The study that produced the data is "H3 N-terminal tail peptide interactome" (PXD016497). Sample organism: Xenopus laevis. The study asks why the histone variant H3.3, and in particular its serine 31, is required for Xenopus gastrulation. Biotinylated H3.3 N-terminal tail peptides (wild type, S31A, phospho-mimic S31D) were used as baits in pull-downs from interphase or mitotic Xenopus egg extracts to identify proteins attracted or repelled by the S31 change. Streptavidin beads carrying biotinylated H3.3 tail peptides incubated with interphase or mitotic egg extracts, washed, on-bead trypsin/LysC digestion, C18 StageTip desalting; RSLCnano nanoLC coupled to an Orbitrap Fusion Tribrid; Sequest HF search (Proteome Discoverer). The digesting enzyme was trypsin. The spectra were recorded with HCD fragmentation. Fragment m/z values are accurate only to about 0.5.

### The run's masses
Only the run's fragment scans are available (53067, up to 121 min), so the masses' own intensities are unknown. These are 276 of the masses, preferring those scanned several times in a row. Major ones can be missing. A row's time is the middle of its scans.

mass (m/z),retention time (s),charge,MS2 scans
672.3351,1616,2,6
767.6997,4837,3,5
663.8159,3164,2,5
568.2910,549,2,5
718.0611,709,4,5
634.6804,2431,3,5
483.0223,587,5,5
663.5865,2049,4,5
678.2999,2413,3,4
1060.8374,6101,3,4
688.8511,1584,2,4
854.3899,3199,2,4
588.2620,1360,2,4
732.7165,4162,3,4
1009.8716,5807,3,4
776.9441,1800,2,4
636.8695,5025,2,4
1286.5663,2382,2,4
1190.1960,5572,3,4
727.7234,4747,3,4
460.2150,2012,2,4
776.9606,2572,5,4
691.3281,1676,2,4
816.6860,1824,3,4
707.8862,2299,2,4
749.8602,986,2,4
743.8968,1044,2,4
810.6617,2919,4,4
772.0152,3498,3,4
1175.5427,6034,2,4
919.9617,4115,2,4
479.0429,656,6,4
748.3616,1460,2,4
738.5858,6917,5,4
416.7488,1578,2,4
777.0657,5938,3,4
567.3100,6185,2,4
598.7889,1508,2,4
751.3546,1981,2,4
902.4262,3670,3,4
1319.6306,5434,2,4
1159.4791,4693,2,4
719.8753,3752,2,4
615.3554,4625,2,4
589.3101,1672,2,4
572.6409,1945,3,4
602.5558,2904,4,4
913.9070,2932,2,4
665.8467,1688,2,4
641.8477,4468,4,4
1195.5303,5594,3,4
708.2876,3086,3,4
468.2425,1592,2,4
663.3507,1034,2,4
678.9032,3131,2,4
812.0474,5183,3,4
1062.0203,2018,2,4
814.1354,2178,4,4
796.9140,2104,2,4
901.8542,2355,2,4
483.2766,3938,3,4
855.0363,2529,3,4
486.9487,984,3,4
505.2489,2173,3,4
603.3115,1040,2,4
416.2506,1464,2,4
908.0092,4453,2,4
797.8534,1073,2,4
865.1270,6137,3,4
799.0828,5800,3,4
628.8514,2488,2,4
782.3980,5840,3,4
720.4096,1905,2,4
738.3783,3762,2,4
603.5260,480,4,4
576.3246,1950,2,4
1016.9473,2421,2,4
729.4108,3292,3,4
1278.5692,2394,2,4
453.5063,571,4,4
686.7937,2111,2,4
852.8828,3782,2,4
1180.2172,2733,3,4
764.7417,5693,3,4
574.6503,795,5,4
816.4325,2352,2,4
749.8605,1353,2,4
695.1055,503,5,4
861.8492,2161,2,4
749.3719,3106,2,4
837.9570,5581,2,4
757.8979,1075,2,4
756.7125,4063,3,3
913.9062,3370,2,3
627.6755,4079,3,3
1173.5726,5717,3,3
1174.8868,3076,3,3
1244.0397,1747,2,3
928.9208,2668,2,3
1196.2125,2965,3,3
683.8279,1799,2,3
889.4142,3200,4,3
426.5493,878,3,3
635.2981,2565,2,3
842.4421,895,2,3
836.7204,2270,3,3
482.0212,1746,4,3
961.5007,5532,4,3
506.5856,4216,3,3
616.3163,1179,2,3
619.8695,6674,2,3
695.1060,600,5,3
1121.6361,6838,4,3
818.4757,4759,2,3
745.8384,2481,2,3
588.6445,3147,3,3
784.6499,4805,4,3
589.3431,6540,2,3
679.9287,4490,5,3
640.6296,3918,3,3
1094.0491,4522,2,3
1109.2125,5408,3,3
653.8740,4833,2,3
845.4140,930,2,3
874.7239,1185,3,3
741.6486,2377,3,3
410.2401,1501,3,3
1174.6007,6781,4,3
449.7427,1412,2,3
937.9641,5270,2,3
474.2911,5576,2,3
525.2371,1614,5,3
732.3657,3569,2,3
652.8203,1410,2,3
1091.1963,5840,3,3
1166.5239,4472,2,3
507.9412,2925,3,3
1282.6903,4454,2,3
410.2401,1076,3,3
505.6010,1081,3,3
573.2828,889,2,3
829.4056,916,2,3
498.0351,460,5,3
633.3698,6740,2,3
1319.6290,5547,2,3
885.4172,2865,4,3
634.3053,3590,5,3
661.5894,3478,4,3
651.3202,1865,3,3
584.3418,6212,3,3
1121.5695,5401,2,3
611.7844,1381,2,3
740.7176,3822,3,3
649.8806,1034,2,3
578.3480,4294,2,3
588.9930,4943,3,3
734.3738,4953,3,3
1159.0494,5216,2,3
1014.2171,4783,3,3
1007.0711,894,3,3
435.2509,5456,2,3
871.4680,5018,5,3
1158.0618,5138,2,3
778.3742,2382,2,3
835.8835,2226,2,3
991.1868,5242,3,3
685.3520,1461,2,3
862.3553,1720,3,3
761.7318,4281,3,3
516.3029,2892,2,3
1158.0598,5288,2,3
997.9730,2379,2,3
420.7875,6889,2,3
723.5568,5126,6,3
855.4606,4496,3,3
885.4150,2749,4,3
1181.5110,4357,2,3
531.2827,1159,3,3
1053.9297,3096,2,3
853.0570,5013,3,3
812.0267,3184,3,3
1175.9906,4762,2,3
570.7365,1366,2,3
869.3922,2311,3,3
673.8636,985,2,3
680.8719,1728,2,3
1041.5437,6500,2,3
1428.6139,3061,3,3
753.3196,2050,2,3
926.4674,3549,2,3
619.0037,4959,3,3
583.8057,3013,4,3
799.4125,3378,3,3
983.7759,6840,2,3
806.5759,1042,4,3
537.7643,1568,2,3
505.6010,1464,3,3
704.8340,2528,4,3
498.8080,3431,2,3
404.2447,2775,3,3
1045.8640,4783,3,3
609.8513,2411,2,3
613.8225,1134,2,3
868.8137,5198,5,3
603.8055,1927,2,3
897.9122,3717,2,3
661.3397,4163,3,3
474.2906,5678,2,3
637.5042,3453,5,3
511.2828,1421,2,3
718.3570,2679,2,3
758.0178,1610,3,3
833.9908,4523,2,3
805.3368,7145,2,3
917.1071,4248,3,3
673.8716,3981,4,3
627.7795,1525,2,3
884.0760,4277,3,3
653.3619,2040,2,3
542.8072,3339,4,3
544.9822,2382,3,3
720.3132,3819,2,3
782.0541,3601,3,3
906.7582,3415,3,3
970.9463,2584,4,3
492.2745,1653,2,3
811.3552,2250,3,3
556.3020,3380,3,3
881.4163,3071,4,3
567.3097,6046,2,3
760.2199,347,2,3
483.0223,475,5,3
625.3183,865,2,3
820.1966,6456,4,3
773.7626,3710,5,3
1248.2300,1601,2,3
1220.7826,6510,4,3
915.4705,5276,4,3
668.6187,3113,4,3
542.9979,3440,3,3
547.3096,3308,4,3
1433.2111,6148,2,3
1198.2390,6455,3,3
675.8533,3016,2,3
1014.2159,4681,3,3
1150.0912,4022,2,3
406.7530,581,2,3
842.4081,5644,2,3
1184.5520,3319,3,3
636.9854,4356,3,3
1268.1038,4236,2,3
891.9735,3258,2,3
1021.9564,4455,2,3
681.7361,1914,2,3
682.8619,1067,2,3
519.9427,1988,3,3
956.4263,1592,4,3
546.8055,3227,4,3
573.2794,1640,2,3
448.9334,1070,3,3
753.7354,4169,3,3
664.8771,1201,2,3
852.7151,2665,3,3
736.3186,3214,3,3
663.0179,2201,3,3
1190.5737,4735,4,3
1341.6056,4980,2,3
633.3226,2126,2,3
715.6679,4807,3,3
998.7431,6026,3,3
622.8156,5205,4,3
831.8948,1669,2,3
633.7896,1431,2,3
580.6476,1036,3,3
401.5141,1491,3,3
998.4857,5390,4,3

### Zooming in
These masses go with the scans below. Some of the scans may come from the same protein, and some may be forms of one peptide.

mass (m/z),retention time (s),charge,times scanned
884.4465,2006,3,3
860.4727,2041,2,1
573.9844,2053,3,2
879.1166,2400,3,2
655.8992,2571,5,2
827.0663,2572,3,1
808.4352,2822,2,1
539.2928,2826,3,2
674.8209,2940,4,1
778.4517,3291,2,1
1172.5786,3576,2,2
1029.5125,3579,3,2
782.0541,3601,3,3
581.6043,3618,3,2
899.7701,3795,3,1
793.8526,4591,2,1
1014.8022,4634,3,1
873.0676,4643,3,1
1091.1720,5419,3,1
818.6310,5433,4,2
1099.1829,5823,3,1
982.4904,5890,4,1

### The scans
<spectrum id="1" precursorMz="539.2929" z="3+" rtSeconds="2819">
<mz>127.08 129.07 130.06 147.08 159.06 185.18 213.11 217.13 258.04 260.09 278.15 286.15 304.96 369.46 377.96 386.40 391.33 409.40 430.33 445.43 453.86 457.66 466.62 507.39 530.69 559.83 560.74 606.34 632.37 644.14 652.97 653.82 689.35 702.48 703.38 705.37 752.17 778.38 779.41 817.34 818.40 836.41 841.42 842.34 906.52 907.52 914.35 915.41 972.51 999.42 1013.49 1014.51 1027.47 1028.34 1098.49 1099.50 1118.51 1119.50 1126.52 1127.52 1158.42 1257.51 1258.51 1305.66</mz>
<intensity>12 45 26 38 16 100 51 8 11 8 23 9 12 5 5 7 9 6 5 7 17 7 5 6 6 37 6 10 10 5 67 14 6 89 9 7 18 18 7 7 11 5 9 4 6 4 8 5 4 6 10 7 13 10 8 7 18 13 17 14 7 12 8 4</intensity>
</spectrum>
Ion assignments: y1 +K 147.08, y2 +M 278.15, y7 817.34, y7++ 409.40, y8++ +D 466.62, y10 +GE 1118.51, y10++ 559.83, y11++ +W 652.97, y12++ +V 702.48, y13++ +V 752.17, b2 +LV 213.11, y1-H2O 129.07, y2-H2O 260.09, a2 185.18, y3 or b7-H2O++ 391.33, immonium W 159.06, y10 iso1 1119.50
Rank 1: LVVWGEDRQAALMK
Probability: 0.99
Lower-ranked matches: none
Source protein: Methylcrotonoyl-CoA carboxylase subunit alpha, mitochondrial (mccc1.S, Q6GMB7)

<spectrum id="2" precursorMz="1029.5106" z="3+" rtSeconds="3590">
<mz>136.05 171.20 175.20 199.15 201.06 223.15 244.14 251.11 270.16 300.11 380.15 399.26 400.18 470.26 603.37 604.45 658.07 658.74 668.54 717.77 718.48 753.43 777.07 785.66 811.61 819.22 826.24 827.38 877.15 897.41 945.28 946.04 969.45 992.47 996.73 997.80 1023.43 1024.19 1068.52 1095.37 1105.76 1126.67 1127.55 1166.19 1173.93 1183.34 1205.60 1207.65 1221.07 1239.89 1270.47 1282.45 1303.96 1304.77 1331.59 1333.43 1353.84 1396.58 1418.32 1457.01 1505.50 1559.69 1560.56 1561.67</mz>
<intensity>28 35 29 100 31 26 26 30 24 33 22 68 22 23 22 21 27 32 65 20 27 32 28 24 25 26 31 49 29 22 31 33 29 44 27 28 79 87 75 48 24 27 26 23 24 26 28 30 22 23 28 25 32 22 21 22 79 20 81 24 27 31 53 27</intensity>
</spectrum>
Ion assignments: y1 +R 175.20, y6 826.24, y7 +A 897.41, y9 +GN 1068.52, y10 +H 1205.60, y10++ 603.37, y11 +Q 1333.43, y13 +GD 1505.50, y13++ 753.43, y14++ +F 827.38, b10 1207.65, b11++ +Q 668.54, b12++ +V 717.77, b19++ 1095.37, b25++ 1457.01, precursor-H2O+++ 1023.43, immonium Y 136.05
Rank 1: FVENPRHVEVQVFGDQHGNAVYLFER
Probability: 0.90
Lower-ranked matches: none
Source protein: Methylcrotonoyl-CoA carboxylase subunit alpha, mitochondrial (mccc1.S, Q6GMB7)

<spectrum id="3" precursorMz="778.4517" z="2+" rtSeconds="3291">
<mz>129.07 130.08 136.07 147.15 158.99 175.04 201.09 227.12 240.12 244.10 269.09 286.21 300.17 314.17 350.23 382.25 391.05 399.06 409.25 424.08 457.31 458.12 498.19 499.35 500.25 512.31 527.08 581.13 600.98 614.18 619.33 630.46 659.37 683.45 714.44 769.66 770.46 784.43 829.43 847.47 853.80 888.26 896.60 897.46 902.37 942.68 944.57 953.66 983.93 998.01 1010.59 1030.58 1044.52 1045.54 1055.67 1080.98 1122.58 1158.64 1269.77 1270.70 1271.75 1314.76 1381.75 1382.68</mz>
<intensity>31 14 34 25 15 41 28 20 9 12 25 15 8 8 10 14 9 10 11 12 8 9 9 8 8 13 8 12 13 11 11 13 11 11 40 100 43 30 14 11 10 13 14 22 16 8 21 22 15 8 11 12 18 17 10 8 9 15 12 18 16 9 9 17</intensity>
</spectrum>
Ion assignments: y1 +R 175.04, y6 630.46, y8 +GP 784.43, y9 +I 897.46, y10 +F 1044.52, y12 +II 1270.70, b2 +ER 286.21, b3 +I 399.06, b4 +I 512.31, b5 +F 659.37, b7 +IG 829.43, b13 1381.75, b2-NH3 269.09, b3-NH3 382.25, precursor-H2O++ 769.66, y12 iso1 1271.75
Rank 1: ERIIFIGPPSSAIR
Probability: 0.99
Lower-ranked matches: none
Source protein: Methylcrotonoyl-CoA carboxylase subunit alpha, mitochondrial (mccc1.S, Q6GMB7)

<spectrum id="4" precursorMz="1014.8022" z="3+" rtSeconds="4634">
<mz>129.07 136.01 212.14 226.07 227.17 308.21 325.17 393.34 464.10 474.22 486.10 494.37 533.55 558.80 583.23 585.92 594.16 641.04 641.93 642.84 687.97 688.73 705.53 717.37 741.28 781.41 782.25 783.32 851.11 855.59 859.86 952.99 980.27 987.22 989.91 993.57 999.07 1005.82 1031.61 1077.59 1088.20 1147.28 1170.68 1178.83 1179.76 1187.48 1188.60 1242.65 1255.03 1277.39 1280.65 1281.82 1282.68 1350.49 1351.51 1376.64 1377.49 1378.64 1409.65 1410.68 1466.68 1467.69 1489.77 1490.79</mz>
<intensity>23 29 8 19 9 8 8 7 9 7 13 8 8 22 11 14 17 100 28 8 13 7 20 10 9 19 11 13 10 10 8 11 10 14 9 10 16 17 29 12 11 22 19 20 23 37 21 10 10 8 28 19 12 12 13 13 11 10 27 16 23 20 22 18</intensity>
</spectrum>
Ion assignments: y3 +MDK 393.34, y4 +A 464.10, y10 1170.68, y10++ 585.92, y13 +PAA 1409.65, y13++ 705.53, y14 +G 1466.68, b5 583.23, b9 987.22, b9++ 494.37, b10++ +E 558.80, b11 +A 1187.48, b11++ 594.16, b12 +Y 1350.49, b19++ 980.27, y1-H2O 129.07, y15-H2O++ 781.41, b7-H2O 783.32, immonium Y 136.01, b11 iso1 1188.60, b12 iso1 1351.51, y13 iso1 1410.68, y14 iso1 1467.69
Rank 1: NTMHVSMADEAYLIGPAASQQSYLAMDK
Probability: 0.90
Lower-ranked matches: none
Source protein: Methylcrotonoyl-CoA carboxylase subunit alpha, mitochondrial (mccc1.S, Q6GMB7)

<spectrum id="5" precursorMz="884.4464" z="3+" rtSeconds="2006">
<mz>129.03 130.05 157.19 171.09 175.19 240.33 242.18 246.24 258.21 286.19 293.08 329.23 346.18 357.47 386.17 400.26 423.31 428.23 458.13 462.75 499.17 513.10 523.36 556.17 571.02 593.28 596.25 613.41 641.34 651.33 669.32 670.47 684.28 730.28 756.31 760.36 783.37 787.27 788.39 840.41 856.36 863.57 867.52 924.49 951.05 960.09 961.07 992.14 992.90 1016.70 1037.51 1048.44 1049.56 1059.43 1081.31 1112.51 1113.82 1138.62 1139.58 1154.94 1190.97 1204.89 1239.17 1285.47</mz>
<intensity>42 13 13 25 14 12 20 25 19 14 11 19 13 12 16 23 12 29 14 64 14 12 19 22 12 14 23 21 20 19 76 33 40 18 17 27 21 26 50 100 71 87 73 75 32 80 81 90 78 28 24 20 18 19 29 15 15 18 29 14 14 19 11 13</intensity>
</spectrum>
Ion assignments: y1 +R 175.19, y2 +A 246.24, y5 +AFE 593.28, y6 +H 730.28, y7 +G 787.27, y8 +H 924.49, y8++ 462.75, y9 +L 1037.51, y10 +T 1138.62, y17++ 992.14, y18++ +I 1048.44, y19++ +K 1112.51, b2 +VA 171.09, b3 +A 242.18, b5 +GE 428.23, b6 +K 556.17, b7 +I 669.32, b23++ 1239.17, y1-H2O 157.19, b7-H2O 651.33, a7 or b18+++ 641.34, b7 iso1 670.47
Rank 1: VAAGEKIPM(+15.99)TQEEITLHGHAFEAR
Probability: 0.99
Lower-ranked matches: none
Source protein: Methylcrotonoyl-CoA carboxylase subunit alpha, mitochondrial (mccc1.S, Q6GMB7)

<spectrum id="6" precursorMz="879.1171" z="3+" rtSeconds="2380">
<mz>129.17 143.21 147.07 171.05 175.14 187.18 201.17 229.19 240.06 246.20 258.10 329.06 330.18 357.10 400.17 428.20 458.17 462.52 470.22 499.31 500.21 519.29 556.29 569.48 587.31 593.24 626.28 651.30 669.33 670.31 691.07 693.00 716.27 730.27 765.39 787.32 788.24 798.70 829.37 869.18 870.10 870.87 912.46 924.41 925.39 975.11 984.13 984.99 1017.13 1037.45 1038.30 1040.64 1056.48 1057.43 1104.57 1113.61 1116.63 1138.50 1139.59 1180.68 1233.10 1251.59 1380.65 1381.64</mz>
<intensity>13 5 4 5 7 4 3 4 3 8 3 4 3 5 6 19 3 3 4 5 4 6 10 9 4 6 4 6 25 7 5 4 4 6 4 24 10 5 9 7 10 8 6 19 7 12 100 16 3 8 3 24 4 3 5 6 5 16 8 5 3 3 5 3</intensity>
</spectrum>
Against scan 5, this peptide measures about 15.99 Da lighter. The peaks in common include that scan's y1, y2, y5, y6, y7, y8, y9 and y10. Shifted by that mass, divided by the ion's charge: that scan's y17++ to 984.13, y18++ to 1040.64, y19++ to 1104.57.
Ion assignments: y1 +R 175.14, y2 +A 246.20, y5 +AFE 593.24, y6 +H 730.27, y7 +G 787.32, y8 +H 924.41, y9 +L 1037.45, y9++ 519.29, y10 +T 1138.50, y11 +I 1251.59, y11++ 626.28, y12 +E 1380.65, y15++ +TQE 870.10, y17++ +PM 984.13, y18++ +I 1040.64, y19++ +K 1104.57, y22++ +AGE 1233.10, b2 +VA 171.05, b5 +AGE 428.20, b6 +K 556.29, b7 +I 669.33, b13++ 693.00, y3-H2O 357.10, y17-H2O++ 975.11, b7-H2O 651.30, a5 400.17, b7 iso1 670.31, y7 iso1 788.24, y8 iso1 925.39, y9 iso1 1038.30, y10 iso1 1139.59, y12 iso1 1381.64
Rank 1: VAAGEKIPMTQEEITLHGHAFEAR
Probability: 0.99
Lower-ranked matches: none
Source protein: Methylcrotonoyl-CoA carboxylase subunit alpha, mitochondrial (mccc1.S, Q6GMB7)

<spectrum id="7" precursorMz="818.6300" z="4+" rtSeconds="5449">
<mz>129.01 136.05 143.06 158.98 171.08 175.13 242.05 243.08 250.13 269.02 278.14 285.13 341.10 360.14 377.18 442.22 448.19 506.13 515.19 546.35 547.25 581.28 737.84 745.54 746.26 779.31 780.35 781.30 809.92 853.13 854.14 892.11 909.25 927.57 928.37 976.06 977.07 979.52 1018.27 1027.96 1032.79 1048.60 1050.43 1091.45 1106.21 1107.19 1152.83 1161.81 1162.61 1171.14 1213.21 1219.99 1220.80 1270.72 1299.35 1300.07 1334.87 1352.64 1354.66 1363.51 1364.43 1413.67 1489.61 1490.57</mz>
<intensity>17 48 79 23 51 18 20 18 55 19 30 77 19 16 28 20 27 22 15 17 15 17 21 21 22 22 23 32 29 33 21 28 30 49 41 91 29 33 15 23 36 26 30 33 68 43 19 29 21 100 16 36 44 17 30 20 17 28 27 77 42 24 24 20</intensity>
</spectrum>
Ion assignments: y1 +R 175.13, y6 781.30, y7 +F 928.37, y8 +Y 1091.45, y8++ 546.35, y10 +NF 1352.64, y11 +H 1489.61, y11++ 745.54, y13++ +SK 853.13, y15++ +MD 976.06, y16++ +I 1032.79, y17++ +F 1106.21, y17+++ 737.84, y19++ +VE 1219.99, y20++ +T 1270.72, y21++ +G 1299.35, y22++ +A 1334.87, y23++ +G 1363.51, y23+++ 909.25, b2 +AV 171.08, b3 +N 285.13, b4 +Y 448.19, b17++ 892.11, a2 143.06, immonium Y 136.05, y11 iso1 1490.57
Rank 1: AVNYVGAGTVEFIMDSKHNFYFMEMNTR
Probability: 0.99
Lower-ranked matches: none
Source protein: Methylcrotonoyl-CoA carboxylase subunit alpha, mitochondrial (mccc1.S, Q6GMB7)

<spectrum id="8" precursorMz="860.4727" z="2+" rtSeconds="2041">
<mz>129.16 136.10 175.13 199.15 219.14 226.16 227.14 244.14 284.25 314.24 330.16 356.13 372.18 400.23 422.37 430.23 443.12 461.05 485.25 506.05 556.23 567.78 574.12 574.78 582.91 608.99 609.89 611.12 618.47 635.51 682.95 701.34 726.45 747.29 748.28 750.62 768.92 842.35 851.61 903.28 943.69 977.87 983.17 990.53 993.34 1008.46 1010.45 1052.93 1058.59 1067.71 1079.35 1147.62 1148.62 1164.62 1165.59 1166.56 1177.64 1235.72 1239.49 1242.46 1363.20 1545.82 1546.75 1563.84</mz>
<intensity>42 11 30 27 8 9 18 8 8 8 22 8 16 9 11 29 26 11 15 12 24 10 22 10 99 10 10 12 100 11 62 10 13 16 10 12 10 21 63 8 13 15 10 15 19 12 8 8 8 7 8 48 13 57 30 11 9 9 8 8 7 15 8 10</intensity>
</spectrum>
Ion assignments: y1 +R 175.13, y3 +VR 430.23, y9 1010.45, y9++ 506.05, y10 +G 1067.71, y11 +P 1164.62, y11++ 582.91, y12 +A 1235.72, y12++ 618.47, y13++ +E 682.95, y14++ +E 747.29, b2 +II 227.14, b3 +E 356.13, b4 +E 485.25, b5 +A 556.23, b15 1545.82, y2-NH3 314.24, y6-NH3 726.45, y11-NH3 1147.62, a2 199.15, precursor-H2O++ 851.61, y11-NH3 iso1 1148.62, y11 iso1 1165.59, b15 iso1 1546.75
Rank 1: IIEEAPGPGISPEVRR
Probability: 0.99
Lower-ranked matches: none
Source protein: Methylcrotonoyl-CoA carboxylase subunit alpha, mitochondrial (mccc1.S, Q6GMB7)

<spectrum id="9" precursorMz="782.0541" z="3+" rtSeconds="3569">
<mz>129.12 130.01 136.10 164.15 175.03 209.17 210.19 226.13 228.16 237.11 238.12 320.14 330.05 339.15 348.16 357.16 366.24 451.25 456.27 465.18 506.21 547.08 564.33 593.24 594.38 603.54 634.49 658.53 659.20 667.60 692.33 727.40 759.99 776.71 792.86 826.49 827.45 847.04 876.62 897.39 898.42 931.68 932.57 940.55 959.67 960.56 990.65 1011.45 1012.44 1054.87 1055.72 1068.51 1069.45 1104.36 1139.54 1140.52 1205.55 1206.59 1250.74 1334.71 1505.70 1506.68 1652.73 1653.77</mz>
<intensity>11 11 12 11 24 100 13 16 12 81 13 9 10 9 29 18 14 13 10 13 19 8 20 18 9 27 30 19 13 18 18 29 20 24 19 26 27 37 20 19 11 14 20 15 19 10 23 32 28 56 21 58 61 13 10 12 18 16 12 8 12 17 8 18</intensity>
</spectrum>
Relative to scan 2, the neutral mass is about 742.37 Da lighter. Recurring here: scan 2's y1, y6, y7, y9, y10, y10++ and y13. Shifted by that mass: scan 2's b10 to 465.18 (b4 here).
Ion assignments: y1 +R 175.03, y3 +FE 451.25, y3++ 226.13, y4 +L 564.33, y5 +Y 727.40, y6 +V 826.49, y7 +A 897.39, y9 +GN 1068.51, y10 +H 1205.55, y10++ 603.54, y13 +GDQ 1505.70, y14 +F 1652.73, y15++ +V 876.62, y16++ +Q 940.55, y18++ +EV 1054.87, y19++ +V 1104.36, b2 +HV 237.11, b3 +E 366.24, b4 +V 465.18, b5 +Q 593.24, b6 +V 692.33, b10 1139.54, b14++ 759.99, b3-H2O 348.16, a2 209.17, b9++ or y8++ 506.21, y11-H2O++ or b12-H2O++ 658.53, y11++ or b12++ 667.60, y8 or b9 1011.45, immonium Y 136.10, b5 iso1 594.38, y7 iso1 898.42, y10 iso1 1206.59
Rank 1: HVEVQVFGDQHGNAVYLFER
Probability: 0.99
Lower-ranked matches: none
Source protein: Methylcrotonoyl-CoA carboxylase subunit alpha, mitochondrial (mccc1.S, Q6GMB7)

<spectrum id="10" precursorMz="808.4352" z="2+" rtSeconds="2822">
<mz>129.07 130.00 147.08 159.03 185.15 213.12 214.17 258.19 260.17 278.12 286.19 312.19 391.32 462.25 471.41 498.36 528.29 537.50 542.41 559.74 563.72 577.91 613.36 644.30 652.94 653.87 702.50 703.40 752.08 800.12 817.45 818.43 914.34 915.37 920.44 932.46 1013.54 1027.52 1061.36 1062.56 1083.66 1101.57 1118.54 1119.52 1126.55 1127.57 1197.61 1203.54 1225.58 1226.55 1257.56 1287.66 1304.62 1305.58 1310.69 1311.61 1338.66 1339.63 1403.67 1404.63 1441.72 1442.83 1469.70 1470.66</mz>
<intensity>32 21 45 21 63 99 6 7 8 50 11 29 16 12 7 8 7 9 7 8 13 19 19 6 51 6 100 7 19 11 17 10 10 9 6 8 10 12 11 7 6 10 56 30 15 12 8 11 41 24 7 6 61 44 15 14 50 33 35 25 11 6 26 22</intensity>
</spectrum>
Same neutral mass as scan 1, at another charge and at about the same time. Shared peaks include that scan's y1, y2, y7, y10, y10++, y11++, y12++ and y13++.
Ion assignments: y1 +K 147.08, y2 +M 278.12, y3 +L 391.32, y4 +A 462.25, y7 +RQA 817.45, y8 +D 932.46, y9 +E 1061.36, y10 +G 1118.54, y10++ 559.74, y11 +W 1304.62, y11++ 652.94, y12 +V 1403.67, y12++ 702.50, y13++ +V 752.08, b2 +LV 213.12, b3 +V 312.19, b4 +W 498.36, b9 1083.66, b9++ 542.41, b10++ +A 577.91, b11 +A 1225.58, b11++ 613.36, b12 +L 1338.66, b13 +M 1469.70, y1-H2O 129.07, y2-H2O 260.17, y6-NH3 644.30, y10-NH3 1101.57, y11-NH3 1287.66, a2 185.15, a10 1126.55, a11 1197.61, a12 1310.69, a13 1441.72, immonium W 159.03, y7 iso1 818.43, y9 iso1 1062.56, y10 iso1 1119.52, b11 iso1 1226.55, y11 iso1 1305.58, b12 iso1 1339.63, y12 iso1 1404.63, b13 iso1 1470.66
Rank 1: LVVWGEDRQAALMK
Probability: 0.99
Lower-ranked matches: none
Source protein: Methylcrotonoyl-CoA carboxylase subunit alpha, mitochondrial (mccc1.S, Q6GMB7)

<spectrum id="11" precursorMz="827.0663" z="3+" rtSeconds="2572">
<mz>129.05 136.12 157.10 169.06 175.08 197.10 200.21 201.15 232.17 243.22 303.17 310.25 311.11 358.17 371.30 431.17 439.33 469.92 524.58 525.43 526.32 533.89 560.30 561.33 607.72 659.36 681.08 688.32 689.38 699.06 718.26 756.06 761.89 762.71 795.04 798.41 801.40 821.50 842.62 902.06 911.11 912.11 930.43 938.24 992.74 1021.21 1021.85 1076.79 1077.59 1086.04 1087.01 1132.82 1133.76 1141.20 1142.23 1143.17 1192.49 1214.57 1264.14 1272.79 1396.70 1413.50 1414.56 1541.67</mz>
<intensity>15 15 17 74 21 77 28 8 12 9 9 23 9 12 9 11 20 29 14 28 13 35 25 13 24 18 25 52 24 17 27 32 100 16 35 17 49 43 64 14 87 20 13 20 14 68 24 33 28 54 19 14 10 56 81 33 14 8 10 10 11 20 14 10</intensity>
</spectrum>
Ion assignments: y1 +R 175.08, y2 +G 232.17, y3 +A 303.17, y4 +Q 431.17, y5 +E 560.30, y6 +K 688.32, y7 +L 801.40, y8 +H 938.24, y8++ 469.92, y9++ +Q 533.89, y12 +QSD 1396.70, y12++ 699.06, y15++ +GDD 842.62, y16++ +H 911.11, y16+++ 607.72, y17++ +Y 992.74, y18++ +G 1021.21, y18+++ 681.08, y20++ +IE 1142.23, y20+++ 761.89, y21+++ +V 795.04, b2 +PV 197.10, b3 +I 310.25, b4 +E 439.33, b6 +GY 659.36, b13 1413.50, b14 +Q 1541.67, y1-H2O 157.10, y16-H2O++ 902.06, a2 169.06, immonium Y 136.12, y6 iso1 689.38, b13 iso1 1414.56
Rank 1: PVIEGYHGDDQSDQHLKEQAGR
Probability: 0.90
Lower-ranked matches: none
Source protein: Methylcrotonoyl-CoA carboxylase subunit alpha, mitochondrial (mccc1.S, Q6GMB7)

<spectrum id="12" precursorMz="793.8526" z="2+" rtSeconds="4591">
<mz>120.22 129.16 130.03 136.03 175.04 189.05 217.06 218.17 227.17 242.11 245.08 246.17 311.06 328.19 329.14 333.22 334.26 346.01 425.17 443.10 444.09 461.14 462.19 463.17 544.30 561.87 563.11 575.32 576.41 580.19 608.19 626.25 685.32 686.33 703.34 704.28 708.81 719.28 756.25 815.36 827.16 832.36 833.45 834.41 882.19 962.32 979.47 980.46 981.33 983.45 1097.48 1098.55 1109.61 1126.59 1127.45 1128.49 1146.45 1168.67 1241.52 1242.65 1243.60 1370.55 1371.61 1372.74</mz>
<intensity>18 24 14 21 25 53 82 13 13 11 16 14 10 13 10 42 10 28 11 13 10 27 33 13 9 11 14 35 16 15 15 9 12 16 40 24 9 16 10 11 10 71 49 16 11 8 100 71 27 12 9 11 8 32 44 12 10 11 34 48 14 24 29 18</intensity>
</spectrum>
Ion assignments: y1 +R 175.04, y2 +A 246.17, y3 +S 333.22, y4 +E 462.19, y5 +L 575.32, y6 +Q 703.34, y7 +E 832.36, y8 +F 979.47, y9 +F 1126.59, y10 +D 1241.52, y11 +E 1370.55, b2 +SE 217.06, b3 +E 346.01, b4 +D 461.14, b5 +F 608.19, y6-H2O 685.32, y7-NH3 815.36, b4-H2O 443.10, a2 189.05, a5 580.19, a9 1097.48, y4 iso1 463.17, y5 iso1 576.41, y8 iso1 980.46
Rank 1: SEEDFFEQLESAR
Probability: 0.99
Lower-ranked matches: none
Source protein: Methylcrotonoyl-CoA carboxylase subunit alpha, mitochondrial (mccc1.S, Q6GMB7)

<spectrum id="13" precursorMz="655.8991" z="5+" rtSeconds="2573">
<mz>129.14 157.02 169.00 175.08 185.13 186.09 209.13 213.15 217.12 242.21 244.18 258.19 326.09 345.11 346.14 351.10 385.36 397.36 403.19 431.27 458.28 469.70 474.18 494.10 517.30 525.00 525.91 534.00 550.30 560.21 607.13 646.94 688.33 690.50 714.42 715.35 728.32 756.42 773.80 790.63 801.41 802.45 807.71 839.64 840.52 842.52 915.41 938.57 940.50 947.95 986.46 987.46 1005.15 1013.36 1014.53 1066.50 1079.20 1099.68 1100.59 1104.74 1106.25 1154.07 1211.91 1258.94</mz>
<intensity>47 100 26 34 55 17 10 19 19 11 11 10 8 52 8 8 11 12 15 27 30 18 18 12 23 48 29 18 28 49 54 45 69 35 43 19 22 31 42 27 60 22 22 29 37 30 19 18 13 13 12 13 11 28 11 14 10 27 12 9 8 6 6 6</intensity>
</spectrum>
Relative to scan 11, this peptide measures about 796.28 Da heavier. Shared peaks include scan 11's y4, y5, y6, y7, y8, y8++, y9++ and y15++.
Ion assignments: y1 +R 175.08, y4 +QAG 431.27, y5 +E 560.21, y6 +K 688.33, y6++ 345.11, y7 +L 801.41, y8 +H 938.57, y8++ 469.70, y9 +Q 1066.50, y9++ 534.00, y13++ 756.42, y15++ +GD 842.52, y19++ 1104.74, y22++ +PVI 1258.94, y25+++ +AGV 915.41, y27+++ +SE 987.46, b2 +AI 185.13, b4 +MS 403.19, b13++ 646.94, b14++ +Y 728.32, b18++ 940.50, a2 or y1-H2O 157.02, y7 iso1 802.45
Rank 1: AIMSEAGVPVIEGYHGDDQSDQHLKEQAGR with a calcium ion in place of two protons (+37.947 Da); the site is not settled
Probability: 0.90
Lower-ranked matches: none
Source protein: Methylcrotonoyl-CoA carboxylase subunit alpha, mitochondrial (mccc1.S, Q6GMB7)

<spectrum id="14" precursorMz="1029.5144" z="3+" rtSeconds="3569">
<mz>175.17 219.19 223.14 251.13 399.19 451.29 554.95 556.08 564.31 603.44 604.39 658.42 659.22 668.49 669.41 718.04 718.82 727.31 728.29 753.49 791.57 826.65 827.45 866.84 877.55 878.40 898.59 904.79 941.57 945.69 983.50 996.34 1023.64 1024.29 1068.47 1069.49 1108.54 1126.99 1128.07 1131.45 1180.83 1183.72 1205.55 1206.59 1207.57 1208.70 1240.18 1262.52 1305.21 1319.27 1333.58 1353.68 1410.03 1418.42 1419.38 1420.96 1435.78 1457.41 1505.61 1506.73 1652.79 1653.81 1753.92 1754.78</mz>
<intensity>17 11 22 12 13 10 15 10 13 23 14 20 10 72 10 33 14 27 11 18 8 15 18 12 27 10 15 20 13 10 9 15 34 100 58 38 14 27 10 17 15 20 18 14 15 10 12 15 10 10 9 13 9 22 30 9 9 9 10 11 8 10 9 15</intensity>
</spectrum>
Same precursor as scan 2 and at about the same time. The peaks in common include scan 2's b12++, y1, y9, y10, y10++, y11, y13 and y13++.
Ion assignments: y1 +R 175.17, y3 +FE 451.29, y4 +L 564.31, y5 +Y 727.31, y9 1068.47, y10 +H 1205.55, y10++ 603.44, y11 +Q 1333.58, y13 +GD 1505.61, y13++ 753.49, y14 +F 1652.79, y23+++ 904.79, y24++ +E 1420.96, b9 1108.54, b9++ 554.95, b10 +V 1207.57, b11++ +Q 668.49, b12++ +V 718.04, b13++ +F 791.57, b15 +GD 1753.92, b15++ 877.55, b16++ +Q 941.57, b20++ 1131.45, b21++ +V 1180.83, b22++ +Y 1262.52, a2 219.19, precursor-H2O+++ 1023.64, y5 iso1 728.29, y9 iso1 1069.49, y10 iso1 1206.59, b10 iso1 1208.70, y13 iso1 1506.73, y14 iso1 1653.81
Rank 1: FVENPRHVEVQVFGDQHGNAVYLFER
Probability: 0.99
Lower-ranked matches: none
Source protein: Methylcrotonoyl-CoA carboxylase subunit alpha, mitochondrial (mccc1.S, Q6GMB7)

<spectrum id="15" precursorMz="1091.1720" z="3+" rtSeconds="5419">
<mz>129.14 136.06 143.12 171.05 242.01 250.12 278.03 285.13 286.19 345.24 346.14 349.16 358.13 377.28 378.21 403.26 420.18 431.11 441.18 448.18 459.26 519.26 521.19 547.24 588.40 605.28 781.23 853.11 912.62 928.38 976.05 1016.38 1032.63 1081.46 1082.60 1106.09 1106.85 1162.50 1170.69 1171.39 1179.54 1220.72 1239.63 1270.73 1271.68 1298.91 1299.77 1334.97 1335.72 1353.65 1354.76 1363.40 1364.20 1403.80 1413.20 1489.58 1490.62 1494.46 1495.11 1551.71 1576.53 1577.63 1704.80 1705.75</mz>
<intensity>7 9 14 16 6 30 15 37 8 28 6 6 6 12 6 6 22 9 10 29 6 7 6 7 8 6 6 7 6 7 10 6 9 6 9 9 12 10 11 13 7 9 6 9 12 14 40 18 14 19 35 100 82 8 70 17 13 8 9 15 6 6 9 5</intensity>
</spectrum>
Same neutral mass as scan 7, in a different charge state and at about the same time. The peaks in common include that scan's y13++, y15++, y16++, y17++, y20++, y21++, y22++ and y23++.
Ion assignments: y4 521.19, y6 +ME 781.23, y7 +F 928.38, y11 1489.58, y13 +SK 1704.80, y13++ 853.11, y15++ +MD 976.05, y16++ +I 1032.63, y17++ +F 1106.09, y18++ +E 1170.69, y20++ +TV 1270.73, y21++ +G 1298.91, y22++ +A 1334.97, y23++ +G 1363.40, y25++ +YV 1494.46, b2 +AV 171.05, b3 +N 285.13, b4 +Y 448.18, b5 +V 547.24, y24-H2O++ 1403.80, b4-NH3 431.11, a4 420.18, a5 519.26, a2 or b3++ 143.12, immonium Y 136.06, y11 iso1 1490.62, y13 iso1 1705.75
Rank 1: AVNYVGAGTVEFIMDSKHNFYFMEMNTR
Probability: 0.99
Lower-ranked matches: none
Source protein: Methylcrotonoyl-CoA carboxylase subunit alpha, mitochondrial (mccc1.S, Q6GMB7)

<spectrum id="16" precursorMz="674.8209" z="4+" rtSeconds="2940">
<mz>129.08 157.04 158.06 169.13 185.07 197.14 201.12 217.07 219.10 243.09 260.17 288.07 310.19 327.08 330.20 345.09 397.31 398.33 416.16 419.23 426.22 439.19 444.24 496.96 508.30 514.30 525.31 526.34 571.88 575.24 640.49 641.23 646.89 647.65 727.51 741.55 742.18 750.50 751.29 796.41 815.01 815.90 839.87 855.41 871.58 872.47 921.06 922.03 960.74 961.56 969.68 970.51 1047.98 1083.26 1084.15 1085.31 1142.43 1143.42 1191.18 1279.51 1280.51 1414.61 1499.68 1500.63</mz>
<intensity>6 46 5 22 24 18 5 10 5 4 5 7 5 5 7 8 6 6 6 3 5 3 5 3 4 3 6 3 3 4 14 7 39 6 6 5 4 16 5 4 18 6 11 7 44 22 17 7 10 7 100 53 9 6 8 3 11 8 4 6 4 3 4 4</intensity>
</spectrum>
Compared with scan 13, the neutral mass is about 579.20 Da lighter. Shared peaks include that scan's b2. Shifted by that mass, divided by the ion's charge: that scan's y19++ to 815.01 (y14++ here), y22++ to 969.68 (y17++ here).
Ion assignments: y2 +LK 260.17, y3 +H 397.31, y4 +Q 525.31, y6 +SD 727.51, y7 +Q 855.41, y10 +GDD 1142.43, y10++ 571.88, y11 +H 1279.51, y13 +GY 1499.68, y13++ 750.50, y14++ +E 815.01, y15++ +I 871.58, y16++ +V 921.06, y17++ +P 969.68, y17+++ 646.89, y19++ +GV 1047.98, y20++ +A 1083.26, y22++ +SE 1191.18, b2 +AI 185.07, y1-H2O 129.08, y2-NH3 243.09, y4-NH3 508.30, y17-H2O++ 960.74, b5-H2O 514.30, a2 157.04, a3 288.07, y5 or y11++ 640.49, y10 iso1 1143.42, y11 iso1 1280.51, y13 iso1 1500.63
Rank 1: AIMSEAGVPVIEGYHGDDQSDQHLK
Probability: 0.99
Lower-ranked matches: none
Source protein: Methylcrotonoyl-CoA carboxylase subunit alpha, mitochondrial (mccc1.S, Q6GMB7)

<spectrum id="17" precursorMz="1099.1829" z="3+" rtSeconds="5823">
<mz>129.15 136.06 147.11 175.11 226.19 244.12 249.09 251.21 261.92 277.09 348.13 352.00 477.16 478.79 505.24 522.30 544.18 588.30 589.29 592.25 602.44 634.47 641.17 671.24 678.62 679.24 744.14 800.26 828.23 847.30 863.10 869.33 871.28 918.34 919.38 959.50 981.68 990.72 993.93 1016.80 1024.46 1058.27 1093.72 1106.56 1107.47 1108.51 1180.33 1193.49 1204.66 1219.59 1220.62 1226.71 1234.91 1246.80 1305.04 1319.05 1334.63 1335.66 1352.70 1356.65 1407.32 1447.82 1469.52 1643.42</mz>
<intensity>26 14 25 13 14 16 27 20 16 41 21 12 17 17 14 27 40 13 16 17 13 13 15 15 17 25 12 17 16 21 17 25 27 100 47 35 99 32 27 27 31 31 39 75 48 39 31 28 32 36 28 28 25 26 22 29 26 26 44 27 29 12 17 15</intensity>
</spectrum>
Ion assignments: y1 +R 175.11, y4 +VFT 522.30, y4++ 261.92, y8 918.34, y10 +ST 1106.56, y11 +L 1219.59, y12 +H 1356.65, y19++ 981.68, y23++ 1234.91, y25++ +PD(+23.96) 1352.70, b2 +IY 277.09, b3 +A 348.13, b4 +E 477.16, b5 +D 592.25, b7 +PD(+23.96) 828.23, b10++ +NNF 602.44, y4-NH3 505.24, b6-H2O 671.24, a2 249.09, immonium Y 136.06, y8 iso1 919.38, y10 iso1 1107.47, y11 iso1 1220.62
Rank 1: IYAEDPDNNFMPGAGPLLHLSTPPSDVFTR + an aluminium ion in place of three protons (+23.958 Da) (site open)
Probability: 0.40
Lower-ranked matches: none
Source protein: Methylcrotonoyl-CoA carboxylase subunit alpha, mitochondrial (mccc1.S, Q6GMB7), if the peptide is right

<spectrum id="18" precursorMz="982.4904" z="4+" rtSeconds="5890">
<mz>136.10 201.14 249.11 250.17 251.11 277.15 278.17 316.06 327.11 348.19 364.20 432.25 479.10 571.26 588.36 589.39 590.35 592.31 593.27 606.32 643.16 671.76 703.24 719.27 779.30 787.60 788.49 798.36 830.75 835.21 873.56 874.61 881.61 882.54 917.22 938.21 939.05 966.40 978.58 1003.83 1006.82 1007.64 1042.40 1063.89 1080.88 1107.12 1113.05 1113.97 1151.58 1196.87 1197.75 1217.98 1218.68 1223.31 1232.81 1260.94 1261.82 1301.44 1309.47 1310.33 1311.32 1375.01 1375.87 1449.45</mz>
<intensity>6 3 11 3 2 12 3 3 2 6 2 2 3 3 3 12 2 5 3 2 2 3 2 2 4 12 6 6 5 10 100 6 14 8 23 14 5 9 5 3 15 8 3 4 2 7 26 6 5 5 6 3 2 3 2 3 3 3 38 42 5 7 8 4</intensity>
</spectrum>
Ion assignments: y4 432.25, y10++ 589.39, y14++ 787.60, y16++ +ST 881.61, y17++ +L 938.21, y18++ +H 1006.82, y22++ 1196.87, y24++ +GA 1260.94, y25++ +P 1309.47, y25+++ 873.56, y26++ +M 1375.01, y26+++ 917.22, y31+++ 1113.05, b2 +IY 277.15, b3 +A 348.19, b5 +ED 592.31, b11 1310.33, b26++ 1375.87, a2 249.11, y24-H2O+++ or y24-NH3+++ 835.21, immonium Y 136.10, b5 iso1 593.27, b11 iso1 1311.32
Rank 1: IYAEDPDNNFMPGAGPLLHLSTPPSDVFTRIETGVR
Probability: 0.90
Lower-ranked matches: none
Source protein: Methylcrotonoyl-CoA carboxylase subunit alpha, mitochondrial (mccc1.S, Q6GMB7)

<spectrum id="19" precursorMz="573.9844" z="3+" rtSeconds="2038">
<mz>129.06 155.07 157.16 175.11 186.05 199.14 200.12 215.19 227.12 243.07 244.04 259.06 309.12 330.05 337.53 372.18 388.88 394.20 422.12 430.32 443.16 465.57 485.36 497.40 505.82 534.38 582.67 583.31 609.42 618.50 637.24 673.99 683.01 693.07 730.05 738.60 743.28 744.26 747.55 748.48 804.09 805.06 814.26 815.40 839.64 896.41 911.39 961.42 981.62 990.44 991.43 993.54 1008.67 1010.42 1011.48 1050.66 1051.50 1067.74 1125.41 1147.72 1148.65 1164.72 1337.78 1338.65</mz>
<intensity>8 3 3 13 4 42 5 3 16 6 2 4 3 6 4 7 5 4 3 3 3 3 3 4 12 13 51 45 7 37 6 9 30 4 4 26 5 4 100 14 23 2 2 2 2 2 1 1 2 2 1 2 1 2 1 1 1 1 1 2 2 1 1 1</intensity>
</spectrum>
Same neutral mass as scan 8, in a different charge state and at about the same time. Shared peaks include that scan's b4, y1, y3, y9++, y11++, y12++, y13++ and y14++.
Ion assignments: y1 +R 175.11, y3 +VR 430.32, y6 +SPE 743.28, y6++ 372.18, y9++ +PGI 505.82, y10++ +G 534.38, y11++ +P 582.67, y12++ +A 618.50, y13++ +E 683.01, y14++ +E 747.55, y15++ +I 804.09, b2 +II 227.12, b4 +EE 485.36, y12-H2O++ 609.42, y13-H2O++ 673.99, y14-H2O++ 738.60, a2 199.14
Rank 1: IIEEAPGPGISPEVRR
Probability: 0.99
Lower-ranked matches: none
Source protein: Methylcrotonoyl-CoA carboxylase subunit alpha, mitochondrial (mccc1.S, Q6GMB7)

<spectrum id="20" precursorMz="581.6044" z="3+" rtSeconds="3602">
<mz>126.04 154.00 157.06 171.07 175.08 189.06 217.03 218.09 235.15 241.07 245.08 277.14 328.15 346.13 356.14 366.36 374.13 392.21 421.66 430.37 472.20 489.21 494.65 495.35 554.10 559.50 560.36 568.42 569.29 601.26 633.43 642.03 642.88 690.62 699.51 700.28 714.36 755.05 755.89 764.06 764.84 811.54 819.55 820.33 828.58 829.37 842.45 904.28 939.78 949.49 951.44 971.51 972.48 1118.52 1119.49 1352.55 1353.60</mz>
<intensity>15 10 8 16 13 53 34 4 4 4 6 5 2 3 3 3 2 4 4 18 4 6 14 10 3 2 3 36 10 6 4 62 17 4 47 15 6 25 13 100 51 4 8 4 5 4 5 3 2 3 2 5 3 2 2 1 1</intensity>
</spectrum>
Against scan 12, this peptide measures about 156.10 Da heavier. Recurring here: scan 12's b2, b3 and y1. Shifted by that mass: that scan's y3 to 489.21 (y4 here).
Ion assignments: y1 +R 175.08, y4 +SAR 489.21, y4++ 245.08, y6++ +LE 366.36, y7++ +Q 430.37, y8++ +E 494.65, y9++ +F 568.42, y10++ +F 642.03, y11++ +D 699.51, y12++ +E 764.06, y13++ +E 828.58, b2 +SE 217.03, b3 +E 346.13, y1-H2O 157.06, y4-NH3 472.20, y5-NH3 601.26, y6-NH3 714.36, y7-NH3 842.45, y8-NH3 971.51, y9-NH3 1118.52, b3-H2O 328.15, a2 189.06, b6 or y12-H2O++ 755.05, y8-NH3 iso1 972.48, y9-NH3 iso1 1119.49
Rank 1: SEEDFFEQLESARR
Probability: 0.99
Lower-ranked matches: none
Source protein: Methylcrotonoyl-CoA carboxylase subunit alpha, mitochondrial (mccc1.S, Q6GMB7)

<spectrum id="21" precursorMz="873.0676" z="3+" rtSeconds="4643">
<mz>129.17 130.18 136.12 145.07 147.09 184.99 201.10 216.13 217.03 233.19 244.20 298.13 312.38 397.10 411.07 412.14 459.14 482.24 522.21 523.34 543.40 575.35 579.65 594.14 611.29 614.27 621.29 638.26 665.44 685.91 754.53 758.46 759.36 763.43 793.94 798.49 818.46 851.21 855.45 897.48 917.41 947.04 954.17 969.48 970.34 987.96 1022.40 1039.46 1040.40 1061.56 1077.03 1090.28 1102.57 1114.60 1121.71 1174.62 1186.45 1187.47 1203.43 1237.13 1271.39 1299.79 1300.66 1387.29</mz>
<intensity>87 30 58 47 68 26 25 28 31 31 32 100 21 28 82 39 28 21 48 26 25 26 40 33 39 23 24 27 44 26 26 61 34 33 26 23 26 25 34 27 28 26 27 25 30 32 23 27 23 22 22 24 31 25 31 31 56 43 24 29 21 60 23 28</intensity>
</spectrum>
Ion assignments: y1 +K 147.09, y2 +C(+47.98) 298.13, y3 +L 411.07, y5 +AE 611.29, y9 1102.57, y14++ 818.46, y22++ 1237.13, b2 +SG 145.07, b3 +A 216.13, b7 665.44, b12 1186.45, b12++ 594.14, b13 +L 1299.79, y1-H2O 129.17, b5-H2O 397.10, b11-NH3 1022.40, y6 or b15++ 758.46, b11 or b20++ 1039.46, immonium Y 136.12, b12 iso1 1187.47, b13 iso1 1300.66
Rank 1: SGAQAIHPGYGFLSENTEFAELC(+47.98)K
Probability: 0.90
Lower-ranked matches: none
Source protein: Methylcrotonoyl-CoA carboxylase subunit alpha, mitochondrial (mccc1.S, Q6GMB7)

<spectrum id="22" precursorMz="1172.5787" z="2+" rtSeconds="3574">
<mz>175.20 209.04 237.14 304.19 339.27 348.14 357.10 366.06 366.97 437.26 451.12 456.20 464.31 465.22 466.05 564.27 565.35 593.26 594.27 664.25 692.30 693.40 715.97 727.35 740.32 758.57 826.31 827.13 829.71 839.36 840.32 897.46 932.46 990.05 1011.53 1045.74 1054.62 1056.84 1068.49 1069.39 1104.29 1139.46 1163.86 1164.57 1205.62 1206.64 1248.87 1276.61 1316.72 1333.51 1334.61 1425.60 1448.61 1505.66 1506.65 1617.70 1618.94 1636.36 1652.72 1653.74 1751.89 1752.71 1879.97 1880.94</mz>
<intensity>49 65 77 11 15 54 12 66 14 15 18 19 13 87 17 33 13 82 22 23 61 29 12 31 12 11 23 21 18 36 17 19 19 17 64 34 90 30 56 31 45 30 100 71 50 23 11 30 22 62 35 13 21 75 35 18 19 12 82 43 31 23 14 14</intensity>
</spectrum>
Same neutral mass as scan 9, at another charge and at about the same time. Recurring here: that scan's y6, y7, y9, y10, y13, y14, y18++ and y19++.
Ion assignments: y1 +R 175.20, y2 +E 304.19, y3 +F 451.12, y4 +L 564.27, y5 +Y 727.35, y6 +V 826.31, y7 +A 897.46, y9 +GN 1068.49, y10 +H 1205.62, y12 +DQ 1448.61, y13 +G 1505.66, y14 +F 1652.72, y15 +V 1751.89, y16 +Q 1879.97, y17++ +V 990.05, y18++ +E 1054.62, y19++ +V 1104.29, b2 +HV 237.14, b3 +E 366.06, b4 +V 465.22, b5 +Q 593.26, b6 +V 692.30, b7 +F 839.36, b10 +GDQ 1139.46, b11 +H 1276.61, b15 1617.70, b3-H2O 348.14, a2 209.04, a4 437.26, a6 664.25, y12-H2O++ or b13-NH3++ 715.97, y8 or b9 1011.53, y11 or b12 1333.51, precursor-H2O++ 1163.86, b3 iso1 366.97, b4 iso1 466.05, y4 iso1 565.35, b5 iso1 594.27, b6 iso1 693.40, b7 iso1 840.32, y9 iso1 1069.39, y10 iso1 1206.64, y13 iso1 1506.65, y14 iso1 1653.74, y15 iso1 1752.71, y16 iso1 1880.94
Rank 1: HVEVQVFGDQHGNAVYLFER
Probability: 0.99
Lower-ranked matches: none
Source protein: Methylcrotonoyl-CoA carboxylase subunit alpha, mitochondrial (mccc1.S, Q6GMB7)

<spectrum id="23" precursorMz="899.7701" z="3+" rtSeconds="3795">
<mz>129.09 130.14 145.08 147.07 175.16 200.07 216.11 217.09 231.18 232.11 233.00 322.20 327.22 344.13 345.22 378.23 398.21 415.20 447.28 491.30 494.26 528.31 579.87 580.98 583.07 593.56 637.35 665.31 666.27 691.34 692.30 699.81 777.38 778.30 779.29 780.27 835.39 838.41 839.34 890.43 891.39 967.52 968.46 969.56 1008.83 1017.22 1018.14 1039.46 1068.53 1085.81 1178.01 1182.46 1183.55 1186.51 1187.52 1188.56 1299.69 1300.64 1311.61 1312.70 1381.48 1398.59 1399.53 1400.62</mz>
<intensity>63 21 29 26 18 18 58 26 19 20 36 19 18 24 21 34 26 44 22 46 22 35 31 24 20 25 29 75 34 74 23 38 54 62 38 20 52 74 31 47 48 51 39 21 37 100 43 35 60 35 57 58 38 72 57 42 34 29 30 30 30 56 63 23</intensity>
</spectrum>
Against scan 21, this peptide measures about 80.11 Da heavier. Shared peaks include that scan's b2, b3, b7, b12, b13 and y1. Moved by the same mass: scan 21's y2 to 378.23 (y3 here), y3 to 491.30 (y4 here), y5 to 691.34 (y6 here), y9 to 1182.46 (y10 here).
Ion assignments: y1 +K 147.07, y3 +CK 378.23, y4 +L 491.30, y6 +AE 691.34, y7 +F 838.41, y8 +E 967.52, y9 +T 1068.53, y10 +N 1182.46, y11 +E 1311.61, y12 +S 1398.59, y12++ 699.81, y18++ 1017.22, y19++ +H 1085.81, y21++ +AI 1178.01, b2 +SG 145.08, b3 +A 216.11, b4 +Q 344.13, b5 +A 415.20, b6 +I 528.31, b7 +H 665.31, b12 1186.51, b12++ 593.56, b13 +L 1299.69, y1-H2O 129.09, b5-NH3 398.21, a7 637.35, b11 or b20++ 1039.46, b7 iso1 666.27, y6 iso1 692.30, y7 iso1 839.34, y10 iso1 1183.55, b12 iso1 1187.52, b13 iso1 1300.64, y11 iso1 1312.70
Rank 1: SGAQAIHPGYGFLSENTEFAELCKK
Probability: 0.99
Lower-ranked matches: none
Source protein: Methylcrotonoyl-CoA carboxylase subunit alpha, mitochondrial (mccc1.S, Q6GMB7)

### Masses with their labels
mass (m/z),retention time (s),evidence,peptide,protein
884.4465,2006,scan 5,VAAGEKIPM(+15.99)TQEEITLHGHAFEAR,mccc1.S
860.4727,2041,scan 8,IIEEAPGPGISPEVRR,mccc1.S
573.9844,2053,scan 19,IIEEAPGPGISPEVRR,mccc1.S
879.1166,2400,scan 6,VAAGEKIPMTQEEITLHGHAFEAR,mccc1.S
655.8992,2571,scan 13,"AIMSEAGVPVIEGYHGDDQSDQHLKEQAGR plus a calcium ion in place of two protons (+37.947 Da), site not determined",mccc1.S
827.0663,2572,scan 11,PVIEGYHGDDQSDQHLKEQAGR,mccc1.S
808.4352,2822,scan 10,LVVWGEDRQAALMK,mccc1.S
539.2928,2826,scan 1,LVVWGEDRQAALMK,mccc1.S
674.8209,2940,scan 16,AIMSEAGVPVIEGYHGDDQSDQHLK,mccc1.S
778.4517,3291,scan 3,ERIIFIGPPSSAIR,mccc1.S
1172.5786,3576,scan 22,HVEVQVFGDQHGNAVYLFER,mccc1.S
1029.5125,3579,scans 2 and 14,FVENPRHVEVQVFGDQHGNAVYLFER,mccc1.S
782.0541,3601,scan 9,HVEVQVFGDQHGNAVYLFER,mccc1.S
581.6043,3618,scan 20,SEEDFFEQLESARR,mccc1.S
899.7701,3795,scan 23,SGAQAIHPGYGFLSENTEFAELCKK,mccc1.S
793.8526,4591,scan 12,SEEDFFEQLESAR,mccc1.S
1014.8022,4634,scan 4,NTMHVSMADEAYLIGPAASQQSYLAMDK,mccc1.S
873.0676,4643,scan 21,SGAQAIHPGYGFLSENTEFAELC(+47.98)K,mccc1.S
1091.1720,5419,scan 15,AVNYVGAGTVEFIMDSKHNFYFMEMNTR,mccc1.S
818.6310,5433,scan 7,AVNYVGAGTVEFIMDSKHNFYFMEMNTR,mccc1.S
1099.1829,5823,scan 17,IYAEDPDNNFMPGAGPLLHLSTPPSDVFTR with an aluminium ion in place of three protons (+23.958 Da) (unlocalised) (only a guess),"mccc1.S, if the peptide is right"
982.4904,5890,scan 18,IYAEDPDNNFMPGAGPLLHLSTPPSDVFTRIETGVR,mccc1.S

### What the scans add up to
- Scans 1, 2, 3, 4, 5, 6, 7, 8, 9, 10, 11, 12, 13, 14, 15, 16, 18, 19, 20, 21, 22 and 23: 16 peptides of Methylcrotonoyl-CoA carboxylase subunit alpha, mitochondrial (mccc1.S, Q6GMB7). These scans cover residues 79-106, 114-152, 162-191, 214-227, 243-268, 279-294, 306-333, 356-415 and 431-444 of its 716 residues. Scan 17 may belong here too.